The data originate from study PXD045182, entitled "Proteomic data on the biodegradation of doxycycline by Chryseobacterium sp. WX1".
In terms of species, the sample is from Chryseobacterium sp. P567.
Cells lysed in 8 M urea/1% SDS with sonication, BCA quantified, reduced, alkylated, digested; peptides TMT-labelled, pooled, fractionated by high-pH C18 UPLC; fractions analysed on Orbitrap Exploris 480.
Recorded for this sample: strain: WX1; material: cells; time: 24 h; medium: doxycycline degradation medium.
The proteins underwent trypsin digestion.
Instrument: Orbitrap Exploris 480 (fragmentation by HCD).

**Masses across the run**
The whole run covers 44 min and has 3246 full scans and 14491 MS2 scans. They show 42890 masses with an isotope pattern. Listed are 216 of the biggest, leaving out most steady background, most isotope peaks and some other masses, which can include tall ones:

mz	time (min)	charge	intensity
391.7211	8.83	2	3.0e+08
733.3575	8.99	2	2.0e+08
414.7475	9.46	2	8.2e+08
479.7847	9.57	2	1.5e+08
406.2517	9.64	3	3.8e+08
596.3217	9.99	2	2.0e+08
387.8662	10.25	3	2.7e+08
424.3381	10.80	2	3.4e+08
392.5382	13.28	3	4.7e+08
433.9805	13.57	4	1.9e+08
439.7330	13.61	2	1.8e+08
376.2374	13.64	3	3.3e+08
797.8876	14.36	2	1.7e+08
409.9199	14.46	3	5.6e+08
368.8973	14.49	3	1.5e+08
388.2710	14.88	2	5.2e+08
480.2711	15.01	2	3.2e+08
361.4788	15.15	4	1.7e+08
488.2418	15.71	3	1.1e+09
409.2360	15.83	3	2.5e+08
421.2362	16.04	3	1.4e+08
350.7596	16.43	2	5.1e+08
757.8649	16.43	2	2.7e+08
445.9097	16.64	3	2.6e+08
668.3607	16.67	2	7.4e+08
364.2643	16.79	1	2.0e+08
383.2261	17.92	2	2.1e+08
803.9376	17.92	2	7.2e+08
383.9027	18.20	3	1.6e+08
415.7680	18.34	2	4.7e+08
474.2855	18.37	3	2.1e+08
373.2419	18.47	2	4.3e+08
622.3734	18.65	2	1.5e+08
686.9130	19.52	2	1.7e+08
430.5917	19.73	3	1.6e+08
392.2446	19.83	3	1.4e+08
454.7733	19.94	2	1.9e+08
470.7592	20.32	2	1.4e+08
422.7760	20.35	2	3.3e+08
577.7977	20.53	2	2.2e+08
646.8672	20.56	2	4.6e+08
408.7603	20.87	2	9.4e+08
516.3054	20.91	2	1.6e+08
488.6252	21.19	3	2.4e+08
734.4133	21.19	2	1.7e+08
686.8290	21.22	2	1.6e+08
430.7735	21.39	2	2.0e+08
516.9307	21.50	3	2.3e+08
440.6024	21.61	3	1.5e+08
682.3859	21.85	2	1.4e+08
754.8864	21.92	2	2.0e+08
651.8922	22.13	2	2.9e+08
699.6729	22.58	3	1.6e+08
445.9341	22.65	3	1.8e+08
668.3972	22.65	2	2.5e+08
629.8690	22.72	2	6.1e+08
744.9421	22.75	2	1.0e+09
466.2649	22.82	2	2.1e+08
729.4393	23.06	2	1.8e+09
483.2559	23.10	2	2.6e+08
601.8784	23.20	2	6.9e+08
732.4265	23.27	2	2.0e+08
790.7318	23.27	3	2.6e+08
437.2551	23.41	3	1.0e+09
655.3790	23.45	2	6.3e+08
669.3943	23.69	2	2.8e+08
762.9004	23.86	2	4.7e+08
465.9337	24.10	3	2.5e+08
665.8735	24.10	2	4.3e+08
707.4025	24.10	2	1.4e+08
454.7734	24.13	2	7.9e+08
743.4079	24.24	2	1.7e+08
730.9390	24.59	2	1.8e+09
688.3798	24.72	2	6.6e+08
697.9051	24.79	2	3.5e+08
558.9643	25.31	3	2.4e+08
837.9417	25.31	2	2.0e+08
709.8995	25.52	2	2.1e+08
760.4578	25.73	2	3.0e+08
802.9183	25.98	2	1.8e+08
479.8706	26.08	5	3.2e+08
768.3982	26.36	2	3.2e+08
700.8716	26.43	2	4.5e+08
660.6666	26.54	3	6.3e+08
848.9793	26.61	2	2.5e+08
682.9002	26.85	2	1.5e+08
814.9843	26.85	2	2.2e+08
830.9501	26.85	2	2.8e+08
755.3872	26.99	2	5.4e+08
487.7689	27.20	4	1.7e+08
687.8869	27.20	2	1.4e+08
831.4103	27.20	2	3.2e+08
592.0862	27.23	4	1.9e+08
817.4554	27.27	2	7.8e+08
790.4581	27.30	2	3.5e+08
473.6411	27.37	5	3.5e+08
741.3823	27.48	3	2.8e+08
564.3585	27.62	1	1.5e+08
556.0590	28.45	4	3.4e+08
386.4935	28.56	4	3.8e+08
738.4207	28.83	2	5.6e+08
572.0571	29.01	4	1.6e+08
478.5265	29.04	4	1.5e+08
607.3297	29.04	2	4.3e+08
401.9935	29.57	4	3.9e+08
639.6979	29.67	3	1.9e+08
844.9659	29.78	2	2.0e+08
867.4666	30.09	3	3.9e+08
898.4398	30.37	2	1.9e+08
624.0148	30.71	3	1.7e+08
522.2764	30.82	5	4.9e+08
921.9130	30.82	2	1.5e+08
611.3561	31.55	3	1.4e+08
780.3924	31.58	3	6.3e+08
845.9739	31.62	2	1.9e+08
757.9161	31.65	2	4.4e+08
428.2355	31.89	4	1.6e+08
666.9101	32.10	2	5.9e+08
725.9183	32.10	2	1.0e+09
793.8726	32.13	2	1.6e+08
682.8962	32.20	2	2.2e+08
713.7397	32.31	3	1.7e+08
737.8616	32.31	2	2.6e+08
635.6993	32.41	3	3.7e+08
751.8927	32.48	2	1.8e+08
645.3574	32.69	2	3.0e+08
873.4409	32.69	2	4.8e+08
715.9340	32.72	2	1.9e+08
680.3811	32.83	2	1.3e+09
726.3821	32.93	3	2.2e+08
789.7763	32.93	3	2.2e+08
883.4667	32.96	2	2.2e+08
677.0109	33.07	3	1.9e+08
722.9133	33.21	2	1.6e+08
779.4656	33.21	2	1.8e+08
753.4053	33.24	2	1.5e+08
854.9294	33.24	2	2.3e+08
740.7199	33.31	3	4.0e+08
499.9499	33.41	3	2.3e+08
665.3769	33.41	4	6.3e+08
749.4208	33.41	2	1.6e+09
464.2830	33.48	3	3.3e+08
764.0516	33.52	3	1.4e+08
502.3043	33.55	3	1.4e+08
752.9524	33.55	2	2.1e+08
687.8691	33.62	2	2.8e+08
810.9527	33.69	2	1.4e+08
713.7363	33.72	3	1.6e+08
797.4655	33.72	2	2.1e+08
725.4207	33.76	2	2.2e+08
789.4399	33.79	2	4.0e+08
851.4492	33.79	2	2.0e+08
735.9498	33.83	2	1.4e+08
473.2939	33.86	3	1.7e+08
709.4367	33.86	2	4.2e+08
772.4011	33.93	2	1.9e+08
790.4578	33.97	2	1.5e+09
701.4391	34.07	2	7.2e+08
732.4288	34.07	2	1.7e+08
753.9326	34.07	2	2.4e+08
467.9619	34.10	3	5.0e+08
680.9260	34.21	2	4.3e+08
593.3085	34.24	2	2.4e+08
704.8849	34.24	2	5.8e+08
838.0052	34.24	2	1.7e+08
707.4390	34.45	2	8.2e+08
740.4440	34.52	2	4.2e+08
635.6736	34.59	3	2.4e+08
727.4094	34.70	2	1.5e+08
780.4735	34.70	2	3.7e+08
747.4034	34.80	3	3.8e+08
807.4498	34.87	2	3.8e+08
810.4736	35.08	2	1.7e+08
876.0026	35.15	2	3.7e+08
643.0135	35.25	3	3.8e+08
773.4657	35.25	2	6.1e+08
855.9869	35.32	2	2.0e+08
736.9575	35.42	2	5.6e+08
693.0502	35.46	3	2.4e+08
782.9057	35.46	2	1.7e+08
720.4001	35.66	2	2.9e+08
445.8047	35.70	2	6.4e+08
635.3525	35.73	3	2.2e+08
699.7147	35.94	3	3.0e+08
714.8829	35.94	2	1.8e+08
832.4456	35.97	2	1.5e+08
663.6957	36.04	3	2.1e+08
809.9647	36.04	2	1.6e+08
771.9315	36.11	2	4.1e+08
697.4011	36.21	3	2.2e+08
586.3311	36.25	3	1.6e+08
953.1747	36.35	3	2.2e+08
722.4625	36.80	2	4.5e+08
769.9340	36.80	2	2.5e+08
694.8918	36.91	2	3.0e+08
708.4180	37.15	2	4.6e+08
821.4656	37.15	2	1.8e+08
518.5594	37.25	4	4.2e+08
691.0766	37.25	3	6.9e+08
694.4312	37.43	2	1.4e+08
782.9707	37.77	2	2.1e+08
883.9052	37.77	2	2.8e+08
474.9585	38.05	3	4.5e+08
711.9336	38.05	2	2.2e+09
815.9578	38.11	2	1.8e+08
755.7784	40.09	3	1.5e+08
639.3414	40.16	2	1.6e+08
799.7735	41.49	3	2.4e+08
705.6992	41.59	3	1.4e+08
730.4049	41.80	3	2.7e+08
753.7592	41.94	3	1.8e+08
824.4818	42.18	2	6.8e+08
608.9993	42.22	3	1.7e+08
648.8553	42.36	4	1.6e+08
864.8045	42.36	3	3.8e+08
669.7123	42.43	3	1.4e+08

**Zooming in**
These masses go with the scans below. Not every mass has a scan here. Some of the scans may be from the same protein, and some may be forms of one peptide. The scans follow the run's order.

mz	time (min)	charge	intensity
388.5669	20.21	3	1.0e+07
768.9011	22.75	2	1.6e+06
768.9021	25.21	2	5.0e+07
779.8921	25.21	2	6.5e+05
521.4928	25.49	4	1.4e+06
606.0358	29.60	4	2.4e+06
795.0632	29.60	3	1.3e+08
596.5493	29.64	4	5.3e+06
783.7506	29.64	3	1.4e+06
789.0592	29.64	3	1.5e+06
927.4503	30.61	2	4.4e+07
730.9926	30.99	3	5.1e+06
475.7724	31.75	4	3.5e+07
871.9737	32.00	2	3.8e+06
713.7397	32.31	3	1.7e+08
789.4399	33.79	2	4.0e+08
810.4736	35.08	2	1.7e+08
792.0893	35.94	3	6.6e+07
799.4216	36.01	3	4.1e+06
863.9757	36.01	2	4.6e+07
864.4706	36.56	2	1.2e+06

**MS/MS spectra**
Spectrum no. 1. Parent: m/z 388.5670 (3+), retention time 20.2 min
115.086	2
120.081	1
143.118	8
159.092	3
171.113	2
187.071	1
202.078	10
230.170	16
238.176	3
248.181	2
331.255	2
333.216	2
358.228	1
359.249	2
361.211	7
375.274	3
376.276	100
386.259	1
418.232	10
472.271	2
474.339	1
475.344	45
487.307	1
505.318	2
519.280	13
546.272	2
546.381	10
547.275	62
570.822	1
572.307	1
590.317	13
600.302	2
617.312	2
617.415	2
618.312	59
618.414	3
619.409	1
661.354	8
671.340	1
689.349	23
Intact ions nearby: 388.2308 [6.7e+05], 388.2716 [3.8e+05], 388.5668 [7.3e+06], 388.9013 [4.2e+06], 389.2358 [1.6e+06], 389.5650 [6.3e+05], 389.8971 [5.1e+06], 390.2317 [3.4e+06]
Annotation: y1 376.276; y2 475.344; y2 2+ 238.176; y3 546.381; y4 617.415; b1 361.211; b2 418.232; b3 547.275; b4 618.312; b5 689.349; y1-NH3 359.249; b4-H2O 600.302; b5-H2O 671.340; a1 333.216; a3 519.280; a4 590.317; a5 661.354; int AV-CO 143.118; int AV 171.113; int GE 187.071; cleaved tag 230.170
Matches: {"(tmt)-MGEAAVK(tmt)": "95%"}

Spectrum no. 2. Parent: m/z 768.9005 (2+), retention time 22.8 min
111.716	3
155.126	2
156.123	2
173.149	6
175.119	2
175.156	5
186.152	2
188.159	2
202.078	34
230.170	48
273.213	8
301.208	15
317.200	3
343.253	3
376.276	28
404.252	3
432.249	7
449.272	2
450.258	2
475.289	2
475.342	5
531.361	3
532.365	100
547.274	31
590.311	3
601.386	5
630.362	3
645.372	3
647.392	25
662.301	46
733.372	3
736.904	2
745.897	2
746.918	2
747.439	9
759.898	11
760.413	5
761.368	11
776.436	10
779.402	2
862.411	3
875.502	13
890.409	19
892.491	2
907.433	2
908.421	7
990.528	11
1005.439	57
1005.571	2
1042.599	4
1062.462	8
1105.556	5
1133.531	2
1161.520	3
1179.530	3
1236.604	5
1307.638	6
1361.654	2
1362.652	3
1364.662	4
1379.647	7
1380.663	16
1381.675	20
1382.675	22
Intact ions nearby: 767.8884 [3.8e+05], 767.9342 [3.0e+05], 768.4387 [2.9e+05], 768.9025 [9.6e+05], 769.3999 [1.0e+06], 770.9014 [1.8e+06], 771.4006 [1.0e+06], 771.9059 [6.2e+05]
Annotation: y1 376.276; y2 475.342; y3 532.365; y4 647.392; y5 776.436; y6 875.502; y7 990.528; y8 1105.556; y9 1236.604; b1 301.208; b2 432.249; b3 547.274; b4 662.301; b5 761.368; b6 890.409; b7 1005.439; b8 1062.462; b9 1161.520; y4-NH3 630.362; a1 273.213; a2 404.252; a5 733.372; a6 862.411; a9 1133.531; p-H2O 2+ 759.898; cleaved tag 230.170
Matches: {"(tmt)-AMDDVEDGVK(tmt)": "99%"}

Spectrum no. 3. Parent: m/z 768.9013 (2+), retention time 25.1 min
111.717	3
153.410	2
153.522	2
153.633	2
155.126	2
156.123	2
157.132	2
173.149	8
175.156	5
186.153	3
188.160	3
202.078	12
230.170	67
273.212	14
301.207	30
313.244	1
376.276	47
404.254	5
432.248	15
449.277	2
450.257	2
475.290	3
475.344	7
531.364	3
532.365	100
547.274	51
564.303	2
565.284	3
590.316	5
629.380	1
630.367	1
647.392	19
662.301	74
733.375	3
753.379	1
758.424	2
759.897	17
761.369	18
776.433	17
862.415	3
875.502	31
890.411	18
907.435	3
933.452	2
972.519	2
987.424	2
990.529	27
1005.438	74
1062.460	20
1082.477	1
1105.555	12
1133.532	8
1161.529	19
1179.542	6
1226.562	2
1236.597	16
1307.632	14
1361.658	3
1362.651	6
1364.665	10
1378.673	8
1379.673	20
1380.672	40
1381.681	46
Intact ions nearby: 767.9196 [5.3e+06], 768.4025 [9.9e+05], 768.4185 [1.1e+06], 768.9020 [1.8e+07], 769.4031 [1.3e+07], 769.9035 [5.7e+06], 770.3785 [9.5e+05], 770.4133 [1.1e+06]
The same precursor as scan 2, but 2 min later. The peaks in common include that scan's y2, y3, y4, y5, y6, y7, y8 and y9.
Annotation: y1 376.276; y2 475.344; y3 532.365; y4 647.392; y5 776.433; y6 875.502; y7 990.529; y8 1105.555; y9 1236.597; b1 301.207; b2 432.248; b3 547.274; b4 662.301; b5 761.369; b6 890.411; b7 1005.438; b8 1062.460; b9 1161.529; y4-H2O 629.380; y4-NH3 630.367; y5-H2O 758.424; y7-H2O 972.519; b7-H2O 987.424; a1 273.212; a2 404.254; a5 733.375; a6 862.415; a9 1133.532; p-H2O 2+ 759.897; cleaved tag 230.170
Matches: {"(tmt)-AMDDVEDGVK(tmt)": "99%"}

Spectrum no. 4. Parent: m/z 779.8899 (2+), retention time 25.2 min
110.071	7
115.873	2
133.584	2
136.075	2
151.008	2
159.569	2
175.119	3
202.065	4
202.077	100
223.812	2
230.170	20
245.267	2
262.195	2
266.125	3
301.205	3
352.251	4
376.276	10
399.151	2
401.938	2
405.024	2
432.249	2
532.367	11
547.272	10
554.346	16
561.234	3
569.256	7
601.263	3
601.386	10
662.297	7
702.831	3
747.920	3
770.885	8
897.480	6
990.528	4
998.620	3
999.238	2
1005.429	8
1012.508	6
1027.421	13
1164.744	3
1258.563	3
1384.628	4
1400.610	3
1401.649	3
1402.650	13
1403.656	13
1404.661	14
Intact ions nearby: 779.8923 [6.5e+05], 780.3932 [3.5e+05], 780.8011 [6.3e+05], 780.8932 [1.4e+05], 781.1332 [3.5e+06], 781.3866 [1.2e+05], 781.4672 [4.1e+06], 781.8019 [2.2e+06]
Compared with scan 3, the neutral mass is about 21.98 Da heavier. Recurring here: scan 3's b1, b2, b3, b4, y1 and y3. Moved by the same mass: that scan's b7 to 1027.421, y6 to 897.480, y7 to 1012.508, y9 to 1258.563.
Annotation: y1 376.276; y3 532.367; y6 897.480; y7 1012.508; y9 1258.563; b1 301.205; b2 432.249; b3 547.272; b4 662.297; b7 1027.421; p-H2O 2+ 770.885; cleaved tag 230.170
Matches: {"(tmt)-AMDDVEDGVK(tmt) with a sodium ion in place of a proton (+21.982 Da) (unlocalised)": "90%"}

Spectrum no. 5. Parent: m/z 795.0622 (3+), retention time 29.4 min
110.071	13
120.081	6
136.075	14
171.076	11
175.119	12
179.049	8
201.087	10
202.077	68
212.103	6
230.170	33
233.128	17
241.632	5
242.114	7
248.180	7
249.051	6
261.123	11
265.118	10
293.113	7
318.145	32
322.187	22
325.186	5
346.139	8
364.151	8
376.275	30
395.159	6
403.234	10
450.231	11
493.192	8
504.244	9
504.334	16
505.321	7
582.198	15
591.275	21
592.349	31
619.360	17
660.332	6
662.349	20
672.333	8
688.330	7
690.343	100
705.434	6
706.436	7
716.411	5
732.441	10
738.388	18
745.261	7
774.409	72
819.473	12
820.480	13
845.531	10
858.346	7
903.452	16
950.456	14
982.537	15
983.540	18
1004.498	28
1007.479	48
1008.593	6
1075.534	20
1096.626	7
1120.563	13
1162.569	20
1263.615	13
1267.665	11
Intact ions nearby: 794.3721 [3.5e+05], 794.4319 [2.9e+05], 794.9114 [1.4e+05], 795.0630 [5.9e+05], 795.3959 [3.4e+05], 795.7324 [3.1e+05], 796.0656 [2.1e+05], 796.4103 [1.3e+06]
Annotation: y1 175.119; y4 450.231; y7 774.409; y8 903.452; y9 1004.498; y10 1075.534; y11 1162.569; y12 1263.615; b2 504.244; b3 591.275; b4 690.343; b6 950.456; b7 1007.479; b8 1120.563; y6-NH3 660.332; b4-H2O 672.333; a4 662.349; int PN 212.103; int PY-CO 233.128; int PY 261.123; int PYG 318.145; int PNI 325.186; immonium Y 136.075; cleaved tag 230.170
Matches: {"(tmt)-NC(cam)SVPYGITSATEPNISSTR": "99%"}

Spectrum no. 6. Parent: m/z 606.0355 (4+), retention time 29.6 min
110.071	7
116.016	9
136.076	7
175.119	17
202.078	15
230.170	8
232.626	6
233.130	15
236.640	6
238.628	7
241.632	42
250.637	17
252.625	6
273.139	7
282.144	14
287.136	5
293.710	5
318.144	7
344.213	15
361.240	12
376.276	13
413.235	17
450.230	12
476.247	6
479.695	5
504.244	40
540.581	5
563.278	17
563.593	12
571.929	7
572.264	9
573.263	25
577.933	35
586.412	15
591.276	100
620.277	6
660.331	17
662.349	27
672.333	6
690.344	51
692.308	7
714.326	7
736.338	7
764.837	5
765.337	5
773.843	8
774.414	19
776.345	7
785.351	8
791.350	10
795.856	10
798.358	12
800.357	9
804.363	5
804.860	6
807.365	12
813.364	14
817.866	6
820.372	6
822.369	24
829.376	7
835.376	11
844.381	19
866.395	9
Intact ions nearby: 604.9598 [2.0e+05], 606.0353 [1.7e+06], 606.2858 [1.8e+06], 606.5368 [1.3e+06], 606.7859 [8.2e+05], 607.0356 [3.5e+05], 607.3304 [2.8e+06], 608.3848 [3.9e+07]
Annotation: y1 175.119; y4 450.230; y7 774.414; y14 2+ 736.338; y15 2+ 817.866; y16 2+ 866.395; b1 344.213; b2 504.244; b3 591.276; b4 690.344; y6-NH3 660.331; b3-H2O 573.263; b4-H2O 672.333; a2 476.247; a3 563.278; a4 662.349; int PYG 318.144; immonium Y 136.076; cleaved tag 230.170
Matches: {"(tmt)-NC(cam)SVPYGITSATEPNISSTR and a calcium ion in place of two protons (+37.947 Da), position not fixed by the fragments": "40%"}

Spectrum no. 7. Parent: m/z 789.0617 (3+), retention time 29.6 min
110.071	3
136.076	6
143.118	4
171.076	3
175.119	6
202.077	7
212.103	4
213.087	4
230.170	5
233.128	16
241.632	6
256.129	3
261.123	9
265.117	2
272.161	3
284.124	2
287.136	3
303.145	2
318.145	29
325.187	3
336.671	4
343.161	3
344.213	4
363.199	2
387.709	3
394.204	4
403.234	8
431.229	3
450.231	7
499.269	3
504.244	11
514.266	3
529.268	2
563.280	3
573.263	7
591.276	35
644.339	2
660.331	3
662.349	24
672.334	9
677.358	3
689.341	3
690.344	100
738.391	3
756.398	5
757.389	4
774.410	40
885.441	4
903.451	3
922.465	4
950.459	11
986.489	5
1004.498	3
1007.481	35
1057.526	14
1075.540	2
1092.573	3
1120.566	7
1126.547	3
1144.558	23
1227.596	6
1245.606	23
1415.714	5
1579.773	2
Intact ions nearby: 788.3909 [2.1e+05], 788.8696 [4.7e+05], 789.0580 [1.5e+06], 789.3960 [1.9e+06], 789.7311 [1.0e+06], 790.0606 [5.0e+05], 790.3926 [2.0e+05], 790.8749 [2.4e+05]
Annotation: none
Matches: not identified

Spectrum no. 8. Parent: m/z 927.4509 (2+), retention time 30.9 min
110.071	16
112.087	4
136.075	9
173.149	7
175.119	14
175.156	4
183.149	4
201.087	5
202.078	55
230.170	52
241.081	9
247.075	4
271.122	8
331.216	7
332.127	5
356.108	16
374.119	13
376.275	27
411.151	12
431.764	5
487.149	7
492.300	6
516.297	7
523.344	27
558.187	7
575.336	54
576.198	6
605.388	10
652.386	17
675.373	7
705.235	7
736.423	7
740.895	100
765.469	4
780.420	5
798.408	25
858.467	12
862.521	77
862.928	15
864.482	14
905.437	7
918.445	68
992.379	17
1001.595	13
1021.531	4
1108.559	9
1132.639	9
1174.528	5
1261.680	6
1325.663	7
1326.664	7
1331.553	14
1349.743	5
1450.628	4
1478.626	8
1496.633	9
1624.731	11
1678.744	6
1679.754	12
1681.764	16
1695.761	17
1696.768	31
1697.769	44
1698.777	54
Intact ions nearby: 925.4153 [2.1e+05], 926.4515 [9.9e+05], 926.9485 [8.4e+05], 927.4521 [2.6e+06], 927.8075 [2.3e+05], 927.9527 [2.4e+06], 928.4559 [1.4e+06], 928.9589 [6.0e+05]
Annotation: y1 376.275; y2 523.344; y3 652.386; y4 765.469; y5 862.521; y7 2+ 575.336; y9 1349.743; y9 2+ 675.373; y10 2+ 740.895; y11 2+ 798.408; y12 2+ 862.928; b3 374.119; b5 576.198; b6 705.235; b8 992.379; b11 1331.553; b12 1478.626; y6-NH3 1001.595; y7-NH3 1132.639; y8-NH3 1261.680; b2-H2O 241.081; b3-H2O 356.108; b4-H2O 487.149; b5-H2O 558.187; a12 1450.628; p-H2O 2+ 918.445; int AE 201.087; int DM 247.075; int MAE 332.127; immonium R-NH3 112.087; cleaved tag 230.170
Matches: {"EEDMAEMRPIEFK(tmt)": "99%"}

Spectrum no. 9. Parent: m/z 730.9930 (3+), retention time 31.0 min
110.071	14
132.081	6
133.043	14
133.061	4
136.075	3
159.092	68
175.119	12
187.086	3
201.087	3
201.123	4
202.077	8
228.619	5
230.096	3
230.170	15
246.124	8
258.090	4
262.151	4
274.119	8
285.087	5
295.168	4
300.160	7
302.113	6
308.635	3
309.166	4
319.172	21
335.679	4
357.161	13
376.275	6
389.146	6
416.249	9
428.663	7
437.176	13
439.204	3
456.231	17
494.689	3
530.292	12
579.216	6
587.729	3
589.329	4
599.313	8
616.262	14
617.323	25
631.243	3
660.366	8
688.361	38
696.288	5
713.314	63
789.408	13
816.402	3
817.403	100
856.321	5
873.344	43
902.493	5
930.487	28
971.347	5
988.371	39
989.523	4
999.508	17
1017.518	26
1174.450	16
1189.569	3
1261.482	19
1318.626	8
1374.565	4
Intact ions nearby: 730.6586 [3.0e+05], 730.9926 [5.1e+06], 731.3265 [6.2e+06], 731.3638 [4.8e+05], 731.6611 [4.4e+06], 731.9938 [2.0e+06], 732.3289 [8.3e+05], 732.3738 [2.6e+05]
Annotation: y1 175.119; y2 262.151; y3 319.172; y4 456.231; y4 2+ 228.619; y5 616.262; y5 2+ 308.635; y6 713.314; y6 2+ 357.161; y7 873.344; y7 2+ 437.176; y8 988.371; y8 2+ 494.689; y9 1174.450; y9 2+ 587.729; y10 1261.482; y10 2+ 631.243; y11 1374.565; b1 416.249; b2 530.292; b3 617.323; b4 688.361; b5 817.403; b6 930.487; b7 1017.518; b9 1318.626; y4-NH3 439.204; y6-NH3 696.288; y7-NH3 856.321; y7-NH3 2+ 428.663; y8-NH3 971.347; y9-NH3 2+ 579.216; b3-H2O 599.313; b7-H2O 999.508; a3 589.329; a4 660.366; a5 789.408; a6 902.493; a7 989.523; int AE 201.087; int LS 201.123; int C(cam)P-CO 230.096; int SW-CO 246.124; int C(cam)P 258.090; int SW 274.119; int WD 302.113; int SWD 389.146; immonium H 110.071; immonium C(cam) 133.043; immonium W 159.092; cleaved tag 230.170
Matches: {"(tmt)-WNSAELSWDC(cam)PC(cam)HGSR": "99%"}

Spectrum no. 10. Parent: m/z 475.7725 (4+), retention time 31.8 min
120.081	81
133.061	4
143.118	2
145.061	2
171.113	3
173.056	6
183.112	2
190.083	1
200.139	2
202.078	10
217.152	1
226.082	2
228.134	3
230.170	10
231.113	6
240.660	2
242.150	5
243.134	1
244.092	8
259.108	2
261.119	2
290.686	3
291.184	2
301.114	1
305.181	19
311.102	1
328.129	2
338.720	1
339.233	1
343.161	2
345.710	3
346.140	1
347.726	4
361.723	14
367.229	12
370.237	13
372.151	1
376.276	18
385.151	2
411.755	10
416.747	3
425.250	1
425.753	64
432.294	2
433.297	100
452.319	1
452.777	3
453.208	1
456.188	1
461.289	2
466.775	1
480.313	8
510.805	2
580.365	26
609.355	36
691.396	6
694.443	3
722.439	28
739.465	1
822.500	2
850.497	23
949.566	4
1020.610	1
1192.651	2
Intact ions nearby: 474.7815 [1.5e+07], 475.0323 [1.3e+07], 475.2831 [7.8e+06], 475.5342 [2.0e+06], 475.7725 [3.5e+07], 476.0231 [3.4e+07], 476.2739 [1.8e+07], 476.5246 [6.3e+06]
Annotation: y1 376.276; y2 433.297; y2 2+ 217.152; y3 580.365; y3 2+ 290.686; b1 367.229; b2 480.313; b2 2+ 240.660; b3 609.355; b3 2+ 305.181; b4 722.439; b4 2+ 361.723; b5 850.497; b5 2+ 425.753; b6 949.566; b7 1020.610; b7 2+ 510.805; b9 1192.651; y4-NH3 691.396; b5-H2O 2+ 416.747; b6-NH3 2+ 466.775; a1 339.233; a2 452.319; a4 694.443; a5 822.500; int VA-CO 143.118; int GD-CO 145.061; int VA 171.113; int GD 173.056; int QV-CO 200.139; int QV 228.134; int IQ 242.150; int IE 243.134; int DQ 244.092; int GDQ 301.114; int VAGD 343.161; int AGDQ 372.151; immonium F 120.081; cleaved tag 230.170
Matches: {"(tmt)-HIEIQVAGDQFGK(tmt)": "99%"}

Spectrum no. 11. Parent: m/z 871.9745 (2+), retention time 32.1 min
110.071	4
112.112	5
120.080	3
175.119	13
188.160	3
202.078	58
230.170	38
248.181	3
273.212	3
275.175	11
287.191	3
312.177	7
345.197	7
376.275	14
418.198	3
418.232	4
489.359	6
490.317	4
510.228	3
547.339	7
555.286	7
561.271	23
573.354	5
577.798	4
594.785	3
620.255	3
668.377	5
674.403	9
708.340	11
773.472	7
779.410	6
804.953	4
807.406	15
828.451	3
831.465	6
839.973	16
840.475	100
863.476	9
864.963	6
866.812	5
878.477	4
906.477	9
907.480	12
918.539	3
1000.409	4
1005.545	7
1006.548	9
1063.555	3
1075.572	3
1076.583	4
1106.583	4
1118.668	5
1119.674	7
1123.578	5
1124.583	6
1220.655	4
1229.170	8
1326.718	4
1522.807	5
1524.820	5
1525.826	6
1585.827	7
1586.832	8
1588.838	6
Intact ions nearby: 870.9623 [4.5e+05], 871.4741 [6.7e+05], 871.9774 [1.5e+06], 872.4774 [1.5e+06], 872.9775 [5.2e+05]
Annotation: y1 376.275; y2 490.317; b1 345.197; b3 561.271; b4 708.340; b5 807.406; b6 906.477; b7 1005.545; b8 1106.583; y3-CH4SO 573.354; y4-CH4SO 674.403; y5-CH4SO 773.472; a5 779.410; a6 878.477; p-CH4SO 2+ 839.973; immonium F 120.080; cleaved tag 230.170; b7 M+1 1006.548
Matches: {"(tmt)-DTDFVVVTM(ox)NK(tmt)": "99%"}

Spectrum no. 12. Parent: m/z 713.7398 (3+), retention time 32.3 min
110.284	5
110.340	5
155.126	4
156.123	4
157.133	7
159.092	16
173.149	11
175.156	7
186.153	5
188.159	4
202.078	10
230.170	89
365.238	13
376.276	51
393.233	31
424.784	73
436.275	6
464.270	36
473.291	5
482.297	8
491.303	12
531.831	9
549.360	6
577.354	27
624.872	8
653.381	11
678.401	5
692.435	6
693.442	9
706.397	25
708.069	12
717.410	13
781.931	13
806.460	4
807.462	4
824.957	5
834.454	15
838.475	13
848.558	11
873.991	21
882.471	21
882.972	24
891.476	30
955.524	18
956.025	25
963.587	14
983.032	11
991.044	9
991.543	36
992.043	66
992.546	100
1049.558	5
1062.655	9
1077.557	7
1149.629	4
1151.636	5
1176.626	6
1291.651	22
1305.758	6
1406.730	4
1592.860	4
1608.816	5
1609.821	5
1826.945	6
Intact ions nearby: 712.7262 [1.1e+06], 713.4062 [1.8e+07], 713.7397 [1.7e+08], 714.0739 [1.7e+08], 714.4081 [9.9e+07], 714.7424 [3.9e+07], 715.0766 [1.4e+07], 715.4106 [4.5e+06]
Annotation: y1 376.276; y2 491.303; y3 848.558; y3 2+ 424.784; y4 963.587; y4 2+ 482.297; y5 1062.655; y5 2+ 531.831; y6 2+ 624.872; y7 1305.758; y7 2+ 653.381; y8 2+ 717.410; y9 2+ 781.931; y10 2+ 838.475; y11 2+ 873.991; b1 393.233; b2 464.270; b3 577.354; b4 706.397; b5 834.454; b6 891.476; b7 1077.557; b8 1176.626; b9 1291.651; b10 2+ 824.957; b11 2+ 882.471; y2-H2O 473.291; a1 365.238; a2 436.275; a3 549.360; a4 678.401; a5 806.460; a7 1049.558; p-NH3 3+ 708.069; immonium W 159.092; cleaved tag 230.170; a5 M+1 807.462; b11 2+ M+1 882.972
Matches: {"(tmt)-YAIEQGWVDK(tmt)DK(tmt)": "99%"}

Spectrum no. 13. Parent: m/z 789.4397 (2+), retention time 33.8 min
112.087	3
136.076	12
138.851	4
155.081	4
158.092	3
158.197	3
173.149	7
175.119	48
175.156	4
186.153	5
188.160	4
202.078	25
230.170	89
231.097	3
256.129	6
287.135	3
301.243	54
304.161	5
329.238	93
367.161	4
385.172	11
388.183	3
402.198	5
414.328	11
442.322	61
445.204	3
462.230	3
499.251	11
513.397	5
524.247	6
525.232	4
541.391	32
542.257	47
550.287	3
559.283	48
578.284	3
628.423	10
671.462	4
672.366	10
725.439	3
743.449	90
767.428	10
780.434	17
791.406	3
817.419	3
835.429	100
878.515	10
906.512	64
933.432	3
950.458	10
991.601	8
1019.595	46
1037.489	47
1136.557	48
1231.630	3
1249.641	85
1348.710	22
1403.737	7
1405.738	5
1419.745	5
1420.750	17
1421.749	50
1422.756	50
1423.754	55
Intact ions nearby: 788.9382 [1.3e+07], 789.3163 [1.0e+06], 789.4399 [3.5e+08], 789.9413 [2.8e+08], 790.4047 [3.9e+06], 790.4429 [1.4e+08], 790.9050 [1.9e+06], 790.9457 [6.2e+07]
Annotation: y1 175.119; y2 304.161; y4 462.230; y5 559.283; y6 672.366; y7 835.429; y8 950.458; y9 1037.489; y10 1136.557; y11 1249.641; b1 329.238; b2 442.322; b3 541.391; b4 628.423; b5 743.449; b6 906.512; b7 1019.595; y1-NH3 158.092; y2-NH3 287.135; y3-NH3 388.183; y4-NH3 445.204; y5-NH3 542.257; y7-H2O 817.419; y8-NH3 933.432; y11-H2O 1231.630; b5-H2O 725.439; a1 301.243; a2 414.328; a3 513.397; a6 878.515; a7 991.601; p-H2O 2+ 780.434; int PG 155.081; int TE 231.097; int PGT 256.129; int PGTE 385.172; immonium R-NH3 112.087; immonium Y 136.076; cleaved tag 230.170
Matches: {"(tmt)-VIVSDYIPGTER": "99%"}

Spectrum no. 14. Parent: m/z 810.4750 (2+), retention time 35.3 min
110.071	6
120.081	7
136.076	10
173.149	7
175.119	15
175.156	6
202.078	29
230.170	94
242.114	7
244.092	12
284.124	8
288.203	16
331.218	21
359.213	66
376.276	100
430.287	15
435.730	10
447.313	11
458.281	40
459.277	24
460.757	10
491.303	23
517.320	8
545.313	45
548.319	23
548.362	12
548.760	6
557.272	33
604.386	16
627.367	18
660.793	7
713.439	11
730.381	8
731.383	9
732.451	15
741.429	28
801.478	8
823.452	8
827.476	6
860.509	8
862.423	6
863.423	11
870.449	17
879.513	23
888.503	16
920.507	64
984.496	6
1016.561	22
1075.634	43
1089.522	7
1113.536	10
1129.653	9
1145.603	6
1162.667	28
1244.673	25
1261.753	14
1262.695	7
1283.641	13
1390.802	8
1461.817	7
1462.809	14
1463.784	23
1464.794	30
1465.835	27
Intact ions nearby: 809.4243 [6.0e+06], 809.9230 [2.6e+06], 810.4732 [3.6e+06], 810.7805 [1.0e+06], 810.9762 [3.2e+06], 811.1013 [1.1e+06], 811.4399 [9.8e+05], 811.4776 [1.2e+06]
Annotation: y1 376.276; y2 491.303; y3 604.386; y4 732.451; y5 879.513; y7 1075.634; y8 1162.667; b1 359.213; b2 458.281; b3 545.313; b5 741.429; b6 888.503; b7 1016.561; b8 1129.653; b9 1244.673; a1 331.218; a2 430.287; a3 517.320; a5 713.439; a6 860.509; immonium F 120.081; cleaved tag 230.170
Matches: {"(tmt)-EVSPVFQIDK(tmt)": "99%"}

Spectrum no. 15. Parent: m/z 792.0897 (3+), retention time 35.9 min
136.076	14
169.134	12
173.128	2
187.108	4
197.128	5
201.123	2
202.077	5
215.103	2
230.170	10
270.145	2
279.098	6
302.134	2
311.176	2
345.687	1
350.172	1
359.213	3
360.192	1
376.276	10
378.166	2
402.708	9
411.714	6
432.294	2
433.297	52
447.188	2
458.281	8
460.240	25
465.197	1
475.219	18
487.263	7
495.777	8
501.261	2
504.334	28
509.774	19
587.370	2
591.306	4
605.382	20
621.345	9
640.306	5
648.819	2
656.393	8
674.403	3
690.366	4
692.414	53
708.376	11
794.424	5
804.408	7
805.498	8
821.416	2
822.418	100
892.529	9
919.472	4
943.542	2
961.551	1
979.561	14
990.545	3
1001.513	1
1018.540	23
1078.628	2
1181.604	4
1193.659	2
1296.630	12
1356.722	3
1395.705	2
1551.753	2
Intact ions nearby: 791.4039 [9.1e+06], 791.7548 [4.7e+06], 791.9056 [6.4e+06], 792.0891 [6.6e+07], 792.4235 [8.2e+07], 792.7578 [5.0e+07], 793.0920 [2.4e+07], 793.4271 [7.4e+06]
Annotation: y1 376.276; y2 433.297; y3 504.334; y4 605.382; y5 692.414; y6 805.498; y7 892.529; y8 979.561; y9 1078.628; y10 1193.659; y11 1356.722; b1 359.213; b2 458.281; b3 621.345; b4 708.376; b5 822.418; b6 919.472; b7 1018.540; b8 1181.604; b9 1296.630; b10 1395.705; y4-H2O 587.370; y5-H2O 674.403; y8-H2O 961.551; b4-H2O 690.366; b5-H2O 804.408; b7-NH3 1001.513; b12-H2O 1551.753; a5 794.424; a7 990.545; int PV-CO 169.134; int SI-CO 173.128; int VS 187.108; int PV 197.128; int SI 201.123; int DV 215.103; int YD 279.098; int DVS 302.134; int VYS 350.172; int PVY 360.192; int VYD 378.166; int YDVS 465.197; int PVYD 475.219; immonium Y 136.076; cleaved tag 230.170
Matches: {"(tmt)-EVYSNPVYDVSSISTAGK(tmt)": "99%"}

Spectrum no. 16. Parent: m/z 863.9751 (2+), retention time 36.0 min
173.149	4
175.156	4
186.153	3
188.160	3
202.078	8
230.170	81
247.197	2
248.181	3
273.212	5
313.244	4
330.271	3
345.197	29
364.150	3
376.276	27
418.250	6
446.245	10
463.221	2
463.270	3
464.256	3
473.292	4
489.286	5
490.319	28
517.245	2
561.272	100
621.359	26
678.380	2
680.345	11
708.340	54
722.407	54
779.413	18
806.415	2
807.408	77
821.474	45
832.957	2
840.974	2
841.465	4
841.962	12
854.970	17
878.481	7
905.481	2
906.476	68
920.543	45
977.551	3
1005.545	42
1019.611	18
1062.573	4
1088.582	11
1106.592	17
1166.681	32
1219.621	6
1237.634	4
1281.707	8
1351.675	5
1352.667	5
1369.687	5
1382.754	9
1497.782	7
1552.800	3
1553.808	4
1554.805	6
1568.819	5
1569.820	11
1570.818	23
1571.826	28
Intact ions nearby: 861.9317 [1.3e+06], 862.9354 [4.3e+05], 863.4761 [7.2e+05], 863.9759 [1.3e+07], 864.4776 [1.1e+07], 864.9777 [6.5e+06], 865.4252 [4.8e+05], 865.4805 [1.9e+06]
Against scan 11, the neutral mass is about 16.00 Da lighter. Recurring here: that scan's b3, b4, b5, b6, b7, b8, y1 and y2.
Annotation: y1 376.276; y2 490.319; y3 621.359; y4 722.407; y5 821.474; y6 920.543; y7 1019.611; y8 1166.681; y9 1281.707; y10 1382.754; b1 345.197; b2 446.245; b3 561.272; b4 708.340; b5 807.408; b6 906.476; b7 1005.545; b8 1106.592; b9 1237.634; b10 1351.675; y2-NH3 473.292; b8-H2O 1088.582; b9-H2O 1219.621; a2 418.250; a4 680.345; a5 779.413; a6 878.481; a7 977.551; p-H2O 2+ 854.970; int TDF 364.150; int TDFV 463.221; cleaved tag 230.170; b10 M+1 1352.667
Matches: {"(tmt)-DTDFVVVTMNK(tmt)": "99%"}

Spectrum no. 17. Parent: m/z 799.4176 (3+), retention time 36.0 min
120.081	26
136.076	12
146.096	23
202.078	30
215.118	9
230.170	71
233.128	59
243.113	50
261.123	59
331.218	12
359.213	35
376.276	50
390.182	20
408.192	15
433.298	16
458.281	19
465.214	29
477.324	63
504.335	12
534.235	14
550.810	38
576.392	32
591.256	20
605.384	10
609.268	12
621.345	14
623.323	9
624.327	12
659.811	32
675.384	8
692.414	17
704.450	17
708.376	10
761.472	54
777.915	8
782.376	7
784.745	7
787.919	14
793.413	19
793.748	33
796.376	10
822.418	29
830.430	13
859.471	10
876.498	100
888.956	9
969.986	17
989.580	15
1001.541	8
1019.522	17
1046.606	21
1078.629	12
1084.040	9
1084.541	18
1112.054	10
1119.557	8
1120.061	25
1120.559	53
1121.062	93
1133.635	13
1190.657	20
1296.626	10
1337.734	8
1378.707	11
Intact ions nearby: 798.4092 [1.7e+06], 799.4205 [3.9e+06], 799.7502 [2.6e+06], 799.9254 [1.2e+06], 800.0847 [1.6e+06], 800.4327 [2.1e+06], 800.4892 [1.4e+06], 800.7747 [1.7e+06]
Annotation: none
Matches: no peptide assigned

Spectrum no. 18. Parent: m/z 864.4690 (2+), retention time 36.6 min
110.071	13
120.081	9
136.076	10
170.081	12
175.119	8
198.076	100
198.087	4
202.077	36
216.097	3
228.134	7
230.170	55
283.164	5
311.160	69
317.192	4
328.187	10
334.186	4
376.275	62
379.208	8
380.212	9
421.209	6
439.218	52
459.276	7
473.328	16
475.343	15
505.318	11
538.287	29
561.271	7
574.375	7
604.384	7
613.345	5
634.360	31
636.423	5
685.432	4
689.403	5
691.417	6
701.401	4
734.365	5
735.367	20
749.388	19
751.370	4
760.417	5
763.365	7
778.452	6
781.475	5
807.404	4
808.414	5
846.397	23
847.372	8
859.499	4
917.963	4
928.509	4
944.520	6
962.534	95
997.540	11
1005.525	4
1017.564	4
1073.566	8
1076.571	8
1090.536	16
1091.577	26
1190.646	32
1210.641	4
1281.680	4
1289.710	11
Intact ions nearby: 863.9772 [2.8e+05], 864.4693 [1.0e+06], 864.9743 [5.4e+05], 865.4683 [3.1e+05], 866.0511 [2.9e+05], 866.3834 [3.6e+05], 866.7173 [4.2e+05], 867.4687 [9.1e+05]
Annotation: none
Matches: no confident match

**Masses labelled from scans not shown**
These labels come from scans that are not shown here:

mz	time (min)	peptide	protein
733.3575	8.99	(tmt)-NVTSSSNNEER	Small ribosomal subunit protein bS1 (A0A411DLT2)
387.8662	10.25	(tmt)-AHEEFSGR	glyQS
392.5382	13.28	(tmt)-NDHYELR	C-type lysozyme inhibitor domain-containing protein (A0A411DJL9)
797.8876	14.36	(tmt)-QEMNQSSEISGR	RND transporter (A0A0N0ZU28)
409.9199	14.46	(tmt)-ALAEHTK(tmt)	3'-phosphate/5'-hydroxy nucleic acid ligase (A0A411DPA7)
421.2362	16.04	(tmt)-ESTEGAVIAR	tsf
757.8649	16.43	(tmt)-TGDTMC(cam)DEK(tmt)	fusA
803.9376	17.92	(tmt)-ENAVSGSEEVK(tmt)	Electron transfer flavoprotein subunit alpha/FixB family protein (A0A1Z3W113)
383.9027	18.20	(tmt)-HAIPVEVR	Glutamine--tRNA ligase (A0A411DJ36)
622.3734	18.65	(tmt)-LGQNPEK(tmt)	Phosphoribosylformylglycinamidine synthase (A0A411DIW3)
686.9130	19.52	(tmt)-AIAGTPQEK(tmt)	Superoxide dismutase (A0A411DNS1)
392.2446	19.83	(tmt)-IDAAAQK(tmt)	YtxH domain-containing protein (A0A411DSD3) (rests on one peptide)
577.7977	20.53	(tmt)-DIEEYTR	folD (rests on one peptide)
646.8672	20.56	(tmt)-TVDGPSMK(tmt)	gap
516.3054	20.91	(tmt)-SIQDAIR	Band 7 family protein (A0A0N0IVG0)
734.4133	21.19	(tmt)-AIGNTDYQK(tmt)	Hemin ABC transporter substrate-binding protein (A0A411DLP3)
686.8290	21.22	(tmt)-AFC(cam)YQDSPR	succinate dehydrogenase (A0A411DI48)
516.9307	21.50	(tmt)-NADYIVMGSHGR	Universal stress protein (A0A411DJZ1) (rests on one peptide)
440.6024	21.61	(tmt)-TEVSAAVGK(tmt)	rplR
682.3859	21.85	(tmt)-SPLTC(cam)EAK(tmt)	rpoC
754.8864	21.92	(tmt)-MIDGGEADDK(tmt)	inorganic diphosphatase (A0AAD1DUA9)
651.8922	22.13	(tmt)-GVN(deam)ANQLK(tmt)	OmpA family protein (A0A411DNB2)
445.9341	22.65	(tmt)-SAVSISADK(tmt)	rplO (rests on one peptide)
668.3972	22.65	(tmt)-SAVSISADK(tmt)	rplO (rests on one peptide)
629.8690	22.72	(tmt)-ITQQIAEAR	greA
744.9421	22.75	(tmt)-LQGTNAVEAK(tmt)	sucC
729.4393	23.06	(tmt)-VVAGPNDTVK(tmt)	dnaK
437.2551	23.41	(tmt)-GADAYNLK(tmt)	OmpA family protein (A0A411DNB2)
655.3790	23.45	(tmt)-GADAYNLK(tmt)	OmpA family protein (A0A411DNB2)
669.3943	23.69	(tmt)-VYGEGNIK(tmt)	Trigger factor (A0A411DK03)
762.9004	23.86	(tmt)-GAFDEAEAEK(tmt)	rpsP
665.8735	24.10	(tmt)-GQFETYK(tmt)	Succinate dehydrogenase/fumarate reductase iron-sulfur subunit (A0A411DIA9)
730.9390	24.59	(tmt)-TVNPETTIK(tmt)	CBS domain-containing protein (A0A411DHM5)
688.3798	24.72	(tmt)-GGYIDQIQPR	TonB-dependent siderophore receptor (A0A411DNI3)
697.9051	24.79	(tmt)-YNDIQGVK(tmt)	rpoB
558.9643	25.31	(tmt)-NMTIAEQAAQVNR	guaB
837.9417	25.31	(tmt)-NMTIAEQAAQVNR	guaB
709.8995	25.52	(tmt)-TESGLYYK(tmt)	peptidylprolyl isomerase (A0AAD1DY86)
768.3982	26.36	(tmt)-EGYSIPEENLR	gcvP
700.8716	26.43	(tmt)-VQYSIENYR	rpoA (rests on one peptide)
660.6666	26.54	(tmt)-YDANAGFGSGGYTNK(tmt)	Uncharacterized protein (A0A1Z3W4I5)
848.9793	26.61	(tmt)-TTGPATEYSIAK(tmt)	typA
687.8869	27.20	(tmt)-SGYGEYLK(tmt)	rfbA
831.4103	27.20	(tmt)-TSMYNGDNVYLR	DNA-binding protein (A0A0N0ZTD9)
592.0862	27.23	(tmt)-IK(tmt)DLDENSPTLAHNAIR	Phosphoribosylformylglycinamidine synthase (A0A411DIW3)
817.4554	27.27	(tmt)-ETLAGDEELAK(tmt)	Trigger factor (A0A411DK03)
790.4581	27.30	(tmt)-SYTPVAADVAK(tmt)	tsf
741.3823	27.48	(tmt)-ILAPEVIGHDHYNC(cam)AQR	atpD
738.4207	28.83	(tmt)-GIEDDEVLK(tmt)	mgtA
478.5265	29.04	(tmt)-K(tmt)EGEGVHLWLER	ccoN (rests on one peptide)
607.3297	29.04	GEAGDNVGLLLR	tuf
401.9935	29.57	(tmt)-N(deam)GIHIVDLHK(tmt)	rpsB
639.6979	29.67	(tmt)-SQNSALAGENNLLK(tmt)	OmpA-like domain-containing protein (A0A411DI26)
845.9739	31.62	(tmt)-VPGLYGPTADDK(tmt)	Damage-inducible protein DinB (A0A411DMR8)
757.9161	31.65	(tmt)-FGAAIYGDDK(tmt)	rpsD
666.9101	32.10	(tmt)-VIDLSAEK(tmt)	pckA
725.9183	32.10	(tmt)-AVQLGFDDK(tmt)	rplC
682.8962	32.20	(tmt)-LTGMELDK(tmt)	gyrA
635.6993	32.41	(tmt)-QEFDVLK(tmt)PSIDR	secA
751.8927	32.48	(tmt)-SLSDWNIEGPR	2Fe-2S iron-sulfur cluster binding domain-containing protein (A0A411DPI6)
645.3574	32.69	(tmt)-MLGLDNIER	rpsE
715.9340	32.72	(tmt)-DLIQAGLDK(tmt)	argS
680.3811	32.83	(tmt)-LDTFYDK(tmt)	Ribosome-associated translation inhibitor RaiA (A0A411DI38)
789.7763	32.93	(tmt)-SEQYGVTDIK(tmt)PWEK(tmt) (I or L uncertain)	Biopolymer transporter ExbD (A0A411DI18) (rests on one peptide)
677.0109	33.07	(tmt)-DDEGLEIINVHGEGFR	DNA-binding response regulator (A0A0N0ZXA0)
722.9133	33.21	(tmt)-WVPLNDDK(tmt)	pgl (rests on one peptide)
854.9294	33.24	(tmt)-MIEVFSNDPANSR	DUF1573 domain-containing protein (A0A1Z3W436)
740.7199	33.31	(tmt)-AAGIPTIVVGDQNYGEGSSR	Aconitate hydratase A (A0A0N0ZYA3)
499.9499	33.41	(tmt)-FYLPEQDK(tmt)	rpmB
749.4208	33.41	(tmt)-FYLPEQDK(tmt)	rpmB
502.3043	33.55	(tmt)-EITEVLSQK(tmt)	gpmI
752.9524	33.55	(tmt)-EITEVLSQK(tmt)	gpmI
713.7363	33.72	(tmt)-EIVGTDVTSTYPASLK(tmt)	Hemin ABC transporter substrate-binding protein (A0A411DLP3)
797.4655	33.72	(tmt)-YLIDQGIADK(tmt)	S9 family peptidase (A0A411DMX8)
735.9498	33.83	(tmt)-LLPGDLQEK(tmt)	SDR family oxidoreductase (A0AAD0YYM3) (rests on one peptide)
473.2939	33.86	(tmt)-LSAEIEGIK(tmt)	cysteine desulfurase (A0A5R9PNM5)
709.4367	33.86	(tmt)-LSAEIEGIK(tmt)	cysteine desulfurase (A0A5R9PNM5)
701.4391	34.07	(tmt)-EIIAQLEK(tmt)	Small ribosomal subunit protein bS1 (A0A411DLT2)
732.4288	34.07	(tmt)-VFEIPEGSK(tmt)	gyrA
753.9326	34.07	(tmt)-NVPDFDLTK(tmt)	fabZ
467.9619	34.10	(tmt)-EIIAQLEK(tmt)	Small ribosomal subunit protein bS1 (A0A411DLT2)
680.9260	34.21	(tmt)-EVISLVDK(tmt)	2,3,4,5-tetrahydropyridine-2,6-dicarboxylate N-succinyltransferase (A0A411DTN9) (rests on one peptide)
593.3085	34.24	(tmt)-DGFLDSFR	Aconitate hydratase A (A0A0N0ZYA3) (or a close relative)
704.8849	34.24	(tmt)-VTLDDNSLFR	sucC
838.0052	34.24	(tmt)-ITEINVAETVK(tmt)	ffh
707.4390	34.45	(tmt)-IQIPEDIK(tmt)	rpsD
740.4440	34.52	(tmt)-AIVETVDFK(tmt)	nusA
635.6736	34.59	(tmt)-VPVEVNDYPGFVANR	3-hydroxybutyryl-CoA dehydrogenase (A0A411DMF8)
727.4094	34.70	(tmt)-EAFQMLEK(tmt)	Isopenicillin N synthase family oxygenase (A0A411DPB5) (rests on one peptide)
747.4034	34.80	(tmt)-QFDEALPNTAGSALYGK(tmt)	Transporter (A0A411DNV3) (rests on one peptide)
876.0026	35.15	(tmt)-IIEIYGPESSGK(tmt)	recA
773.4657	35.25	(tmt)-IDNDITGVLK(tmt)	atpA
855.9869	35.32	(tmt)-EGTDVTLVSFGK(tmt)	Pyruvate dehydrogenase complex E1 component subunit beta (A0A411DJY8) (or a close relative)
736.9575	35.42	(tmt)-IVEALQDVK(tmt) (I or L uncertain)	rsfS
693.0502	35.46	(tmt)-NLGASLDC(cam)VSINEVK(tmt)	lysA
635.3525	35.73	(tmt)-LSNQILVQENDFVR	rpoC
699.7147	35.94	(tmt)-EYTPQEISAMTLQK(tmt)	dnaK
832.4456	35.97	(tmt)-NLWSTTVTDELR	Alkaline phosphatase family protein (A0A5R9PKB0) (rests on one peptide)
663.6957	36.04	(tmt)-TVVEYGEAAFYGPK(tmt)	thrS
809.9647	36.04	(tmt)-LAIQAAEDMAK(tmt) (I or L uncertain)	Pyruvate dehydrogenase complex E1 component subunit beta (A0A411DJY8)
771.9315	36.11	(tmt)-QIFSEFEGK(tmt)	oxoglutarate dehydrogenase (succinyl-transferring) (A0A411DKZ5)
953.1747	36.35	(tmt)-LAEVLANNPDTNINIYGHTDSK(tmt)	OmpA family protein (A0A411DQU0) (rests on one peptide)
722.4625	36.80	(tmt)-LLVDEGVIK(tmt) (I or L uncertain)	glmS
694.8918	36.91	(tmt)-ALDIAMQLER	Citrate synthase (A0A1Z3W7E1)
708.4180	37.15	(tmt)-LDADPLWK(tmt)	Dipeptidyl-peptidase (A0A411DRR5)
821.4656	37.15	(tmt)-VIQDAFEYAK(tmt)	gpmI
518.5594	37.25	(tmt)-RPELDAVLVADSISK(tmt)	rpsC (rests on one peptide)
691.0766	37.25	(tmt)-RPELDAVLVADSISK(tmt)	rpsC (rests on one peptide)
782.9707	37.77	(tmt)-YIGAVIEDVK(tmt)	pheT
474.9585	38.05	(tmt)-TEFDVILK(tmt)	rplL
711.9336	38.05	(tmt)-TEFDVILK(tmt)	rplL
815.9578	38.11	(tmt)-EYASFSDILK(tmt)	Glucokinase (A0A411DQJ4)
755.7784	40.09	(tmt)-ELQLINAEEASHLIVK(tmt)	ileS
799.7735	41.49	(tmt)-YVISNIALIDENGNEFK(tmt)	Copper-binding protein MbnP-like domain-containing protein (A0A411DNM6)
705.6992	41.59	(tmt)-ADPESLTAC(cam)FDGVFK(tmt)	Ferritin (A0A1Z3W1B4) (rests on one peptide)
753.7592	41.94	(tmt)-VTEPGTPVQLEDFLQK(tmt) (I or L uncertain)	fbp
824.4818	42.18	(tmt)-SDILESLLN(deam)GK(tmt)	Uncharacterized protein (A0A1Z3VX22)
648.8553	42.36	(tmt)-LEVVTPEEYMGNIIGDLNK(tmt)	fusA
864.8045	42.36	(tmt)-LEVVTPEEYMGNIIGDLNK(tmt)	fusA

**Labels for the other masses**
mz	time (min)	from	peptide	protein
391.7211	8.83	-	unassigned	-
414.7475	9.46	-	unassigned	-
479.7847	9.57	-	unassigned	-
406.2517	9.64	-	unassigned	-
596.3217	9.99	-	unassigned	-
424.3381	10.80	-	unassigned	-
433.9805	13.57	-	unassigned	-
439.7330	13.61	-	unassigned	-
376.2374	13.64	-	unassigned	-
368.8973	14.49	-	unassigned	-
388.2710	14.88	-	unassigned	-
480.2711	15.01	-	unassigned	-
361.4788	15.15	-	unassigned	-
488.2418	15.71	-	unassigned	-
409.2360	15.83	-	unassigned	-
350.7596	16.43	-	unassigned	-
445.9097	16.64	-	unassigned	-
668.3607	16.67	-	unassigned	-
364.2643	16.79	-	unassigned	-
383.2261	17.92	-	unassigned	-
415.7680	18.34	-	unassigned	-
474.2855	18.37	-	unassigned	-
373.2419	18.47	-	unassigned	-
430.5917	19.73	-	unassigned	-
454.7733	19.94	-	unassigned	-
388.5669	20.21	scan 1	(tmt)-MGEAAVK(tmt)	accC
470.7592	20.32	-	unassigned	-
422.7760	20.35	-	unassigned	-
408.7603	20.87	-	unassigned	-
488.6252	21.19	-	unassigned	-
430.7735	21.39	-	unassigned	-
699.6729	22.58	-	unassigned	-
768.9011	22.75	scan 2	(tmt)-AMDDVEDGVK(tmt)	S9 family peptidase (A0A411DM74)
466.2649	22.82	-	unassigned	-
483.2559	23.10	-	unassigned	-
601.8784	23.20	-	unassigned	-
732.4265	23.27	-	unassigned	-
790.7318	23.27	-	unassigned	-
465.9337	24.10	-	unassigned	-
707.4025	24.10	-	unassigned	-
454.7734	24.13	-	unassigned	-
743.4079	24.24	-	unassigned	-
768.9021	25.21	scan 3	(tmt)-AMDDVEDGVK(tmt)	S9 family peptidase (A0A411DM74)
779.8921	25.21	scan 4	(tmt)-AMDDVEDGVK(tmt) + a sodium ion in place of a proton (+21.982 Da) (site open)	S9 family peptidase (A0A411DM74)
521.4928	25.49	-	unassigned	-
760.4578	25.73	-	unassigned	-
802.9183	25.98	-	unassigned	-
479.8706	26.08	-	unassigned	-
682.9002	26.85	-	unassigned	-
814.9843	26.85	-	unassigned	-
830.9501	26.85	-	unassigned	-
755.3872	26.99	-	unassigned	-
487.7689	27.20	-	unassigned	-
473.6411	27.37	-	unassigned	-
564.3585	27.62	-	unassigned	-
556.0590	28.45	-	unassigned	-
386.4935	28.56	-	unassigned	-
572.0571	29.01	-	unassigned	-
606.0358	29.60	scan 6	(tmt)-NC(cam)SVPYGITSATEPNISSTR with a calcium ion in place of two protons (+37.947 Da) (unlocalised) (only a guess)	Linear amide C-N hydrolase (A0A5R9PIZ6), if the peptide is right
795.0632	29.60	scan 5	(tmt)-NC(cam)SVPYGITSATEPNISSTR	Linear amide C-N hydrolase (A0A5R9PIZ6)
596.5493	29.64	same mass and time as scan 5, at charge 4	(tmt)-NC(cam)SVPYGITSATEPNISSTR	Linear amide C-N hydrolase (A0A5R9PIZ6)
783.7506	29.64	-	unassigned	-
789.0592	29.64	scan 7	unassigned	-
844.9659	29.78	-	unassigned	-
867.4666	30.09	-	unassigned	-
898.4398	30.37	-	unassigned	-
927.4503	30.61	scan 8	EEDMAEMRPIEFK(tmt)	S9 family peptidase (A0A411DM74)
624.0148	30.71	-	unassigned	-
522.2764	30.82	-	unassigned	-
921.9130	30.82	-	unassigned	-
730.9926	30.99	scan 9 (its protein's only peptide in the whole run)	(tmt)-WNSAELSWDC(cam)PC(cam)HGSR	FAD-dependent oxidoreductase (A0A411DU57) (rests on one peptide)
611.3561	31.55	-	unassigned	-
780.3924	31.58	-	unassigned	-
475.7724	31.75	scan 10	(tmt)-HIEIQVAGDQFGK(tmt)	accC
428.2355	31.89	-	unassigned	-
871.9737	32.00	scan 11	(tmt)-DTDFVVVTM(ox)NK(tmt)	S9 family peptidase (A0A411DM74)
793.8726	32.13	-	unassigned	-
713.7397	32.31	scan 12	(tmt)-YAIEQGWVDK(tmt)DK(tmt)	S9 family peptidase (A0A411DM74)
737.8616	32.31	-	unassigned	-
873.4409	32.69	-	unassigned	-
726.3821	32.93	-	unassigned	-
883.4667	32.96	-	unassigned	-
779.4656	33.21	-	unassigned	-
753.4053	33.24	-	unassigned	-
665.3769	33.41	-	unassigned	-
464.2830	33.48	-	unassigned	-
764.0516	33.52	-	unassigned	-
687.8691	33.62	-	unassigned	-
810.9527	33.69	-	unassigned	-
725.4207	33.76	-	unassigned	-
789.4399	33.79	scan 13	(tmt)-VIVSDYIPGTER	Linear amide C-N hydrolase (A0A5R9PIZ6)
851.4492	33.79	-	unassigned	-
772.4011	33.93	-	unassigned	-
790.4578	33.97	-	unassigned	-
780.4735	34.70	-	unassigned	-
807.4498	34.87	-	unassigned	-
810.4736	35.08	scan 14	(tmt)-EVSPVFQIDK(tmt)	S9 family peptidase (A0A411DM74)
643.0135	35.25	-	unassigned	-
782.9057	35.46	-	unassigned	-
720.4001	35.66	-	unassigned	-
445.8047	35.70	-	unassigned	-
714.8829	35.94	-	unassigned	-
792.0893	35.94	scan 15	(tmt)-EVYSNPVYDVSSISTAGK(tmt)	S9 family peptidase (A0A411DM74)
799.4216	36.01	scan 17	unassigned	-
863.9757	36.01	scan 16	(tmt)-DTDFVVVTMNK(tmt)	S9 family peptidase (A0A411DM74)
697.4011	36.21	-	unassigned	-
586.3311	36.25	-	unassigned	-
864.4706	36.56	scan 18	unassigned	-
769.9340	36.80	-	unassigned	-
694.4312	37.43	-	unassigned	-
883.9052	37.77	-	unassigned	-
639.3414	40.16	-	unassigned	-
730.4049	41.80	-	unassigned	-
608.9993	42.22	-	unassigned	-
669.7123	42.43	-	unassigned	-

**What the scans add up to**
- Scans 1 and 10: 2 peptides of Biotin carboxylase (accC, A0A1Z3W569, Chryseobacterium indologenes). These scans cover residues 208-220 and 255-261 of its 451 residues.
- Scans 2, 3, 4, 8, 11, 12, 14, 15 and 16: 6 peptides of S9 family peptidase (EU348_09810, A0A411DM74, Chryseobacterium indologenes). These scans cover residues 166-176, 295-312, 400-412, 495-516 and 588-597 of its 667 residues.
- Scans 5 and 13: 2 peptides of Linear amide C-N hydrolase (EG352_09900, A0A5R9PIZ6, Chryseobacterium indologenes). These scans cover residues 150-161 and 261-280 of its 349 residues. Scan 6 may belong here too.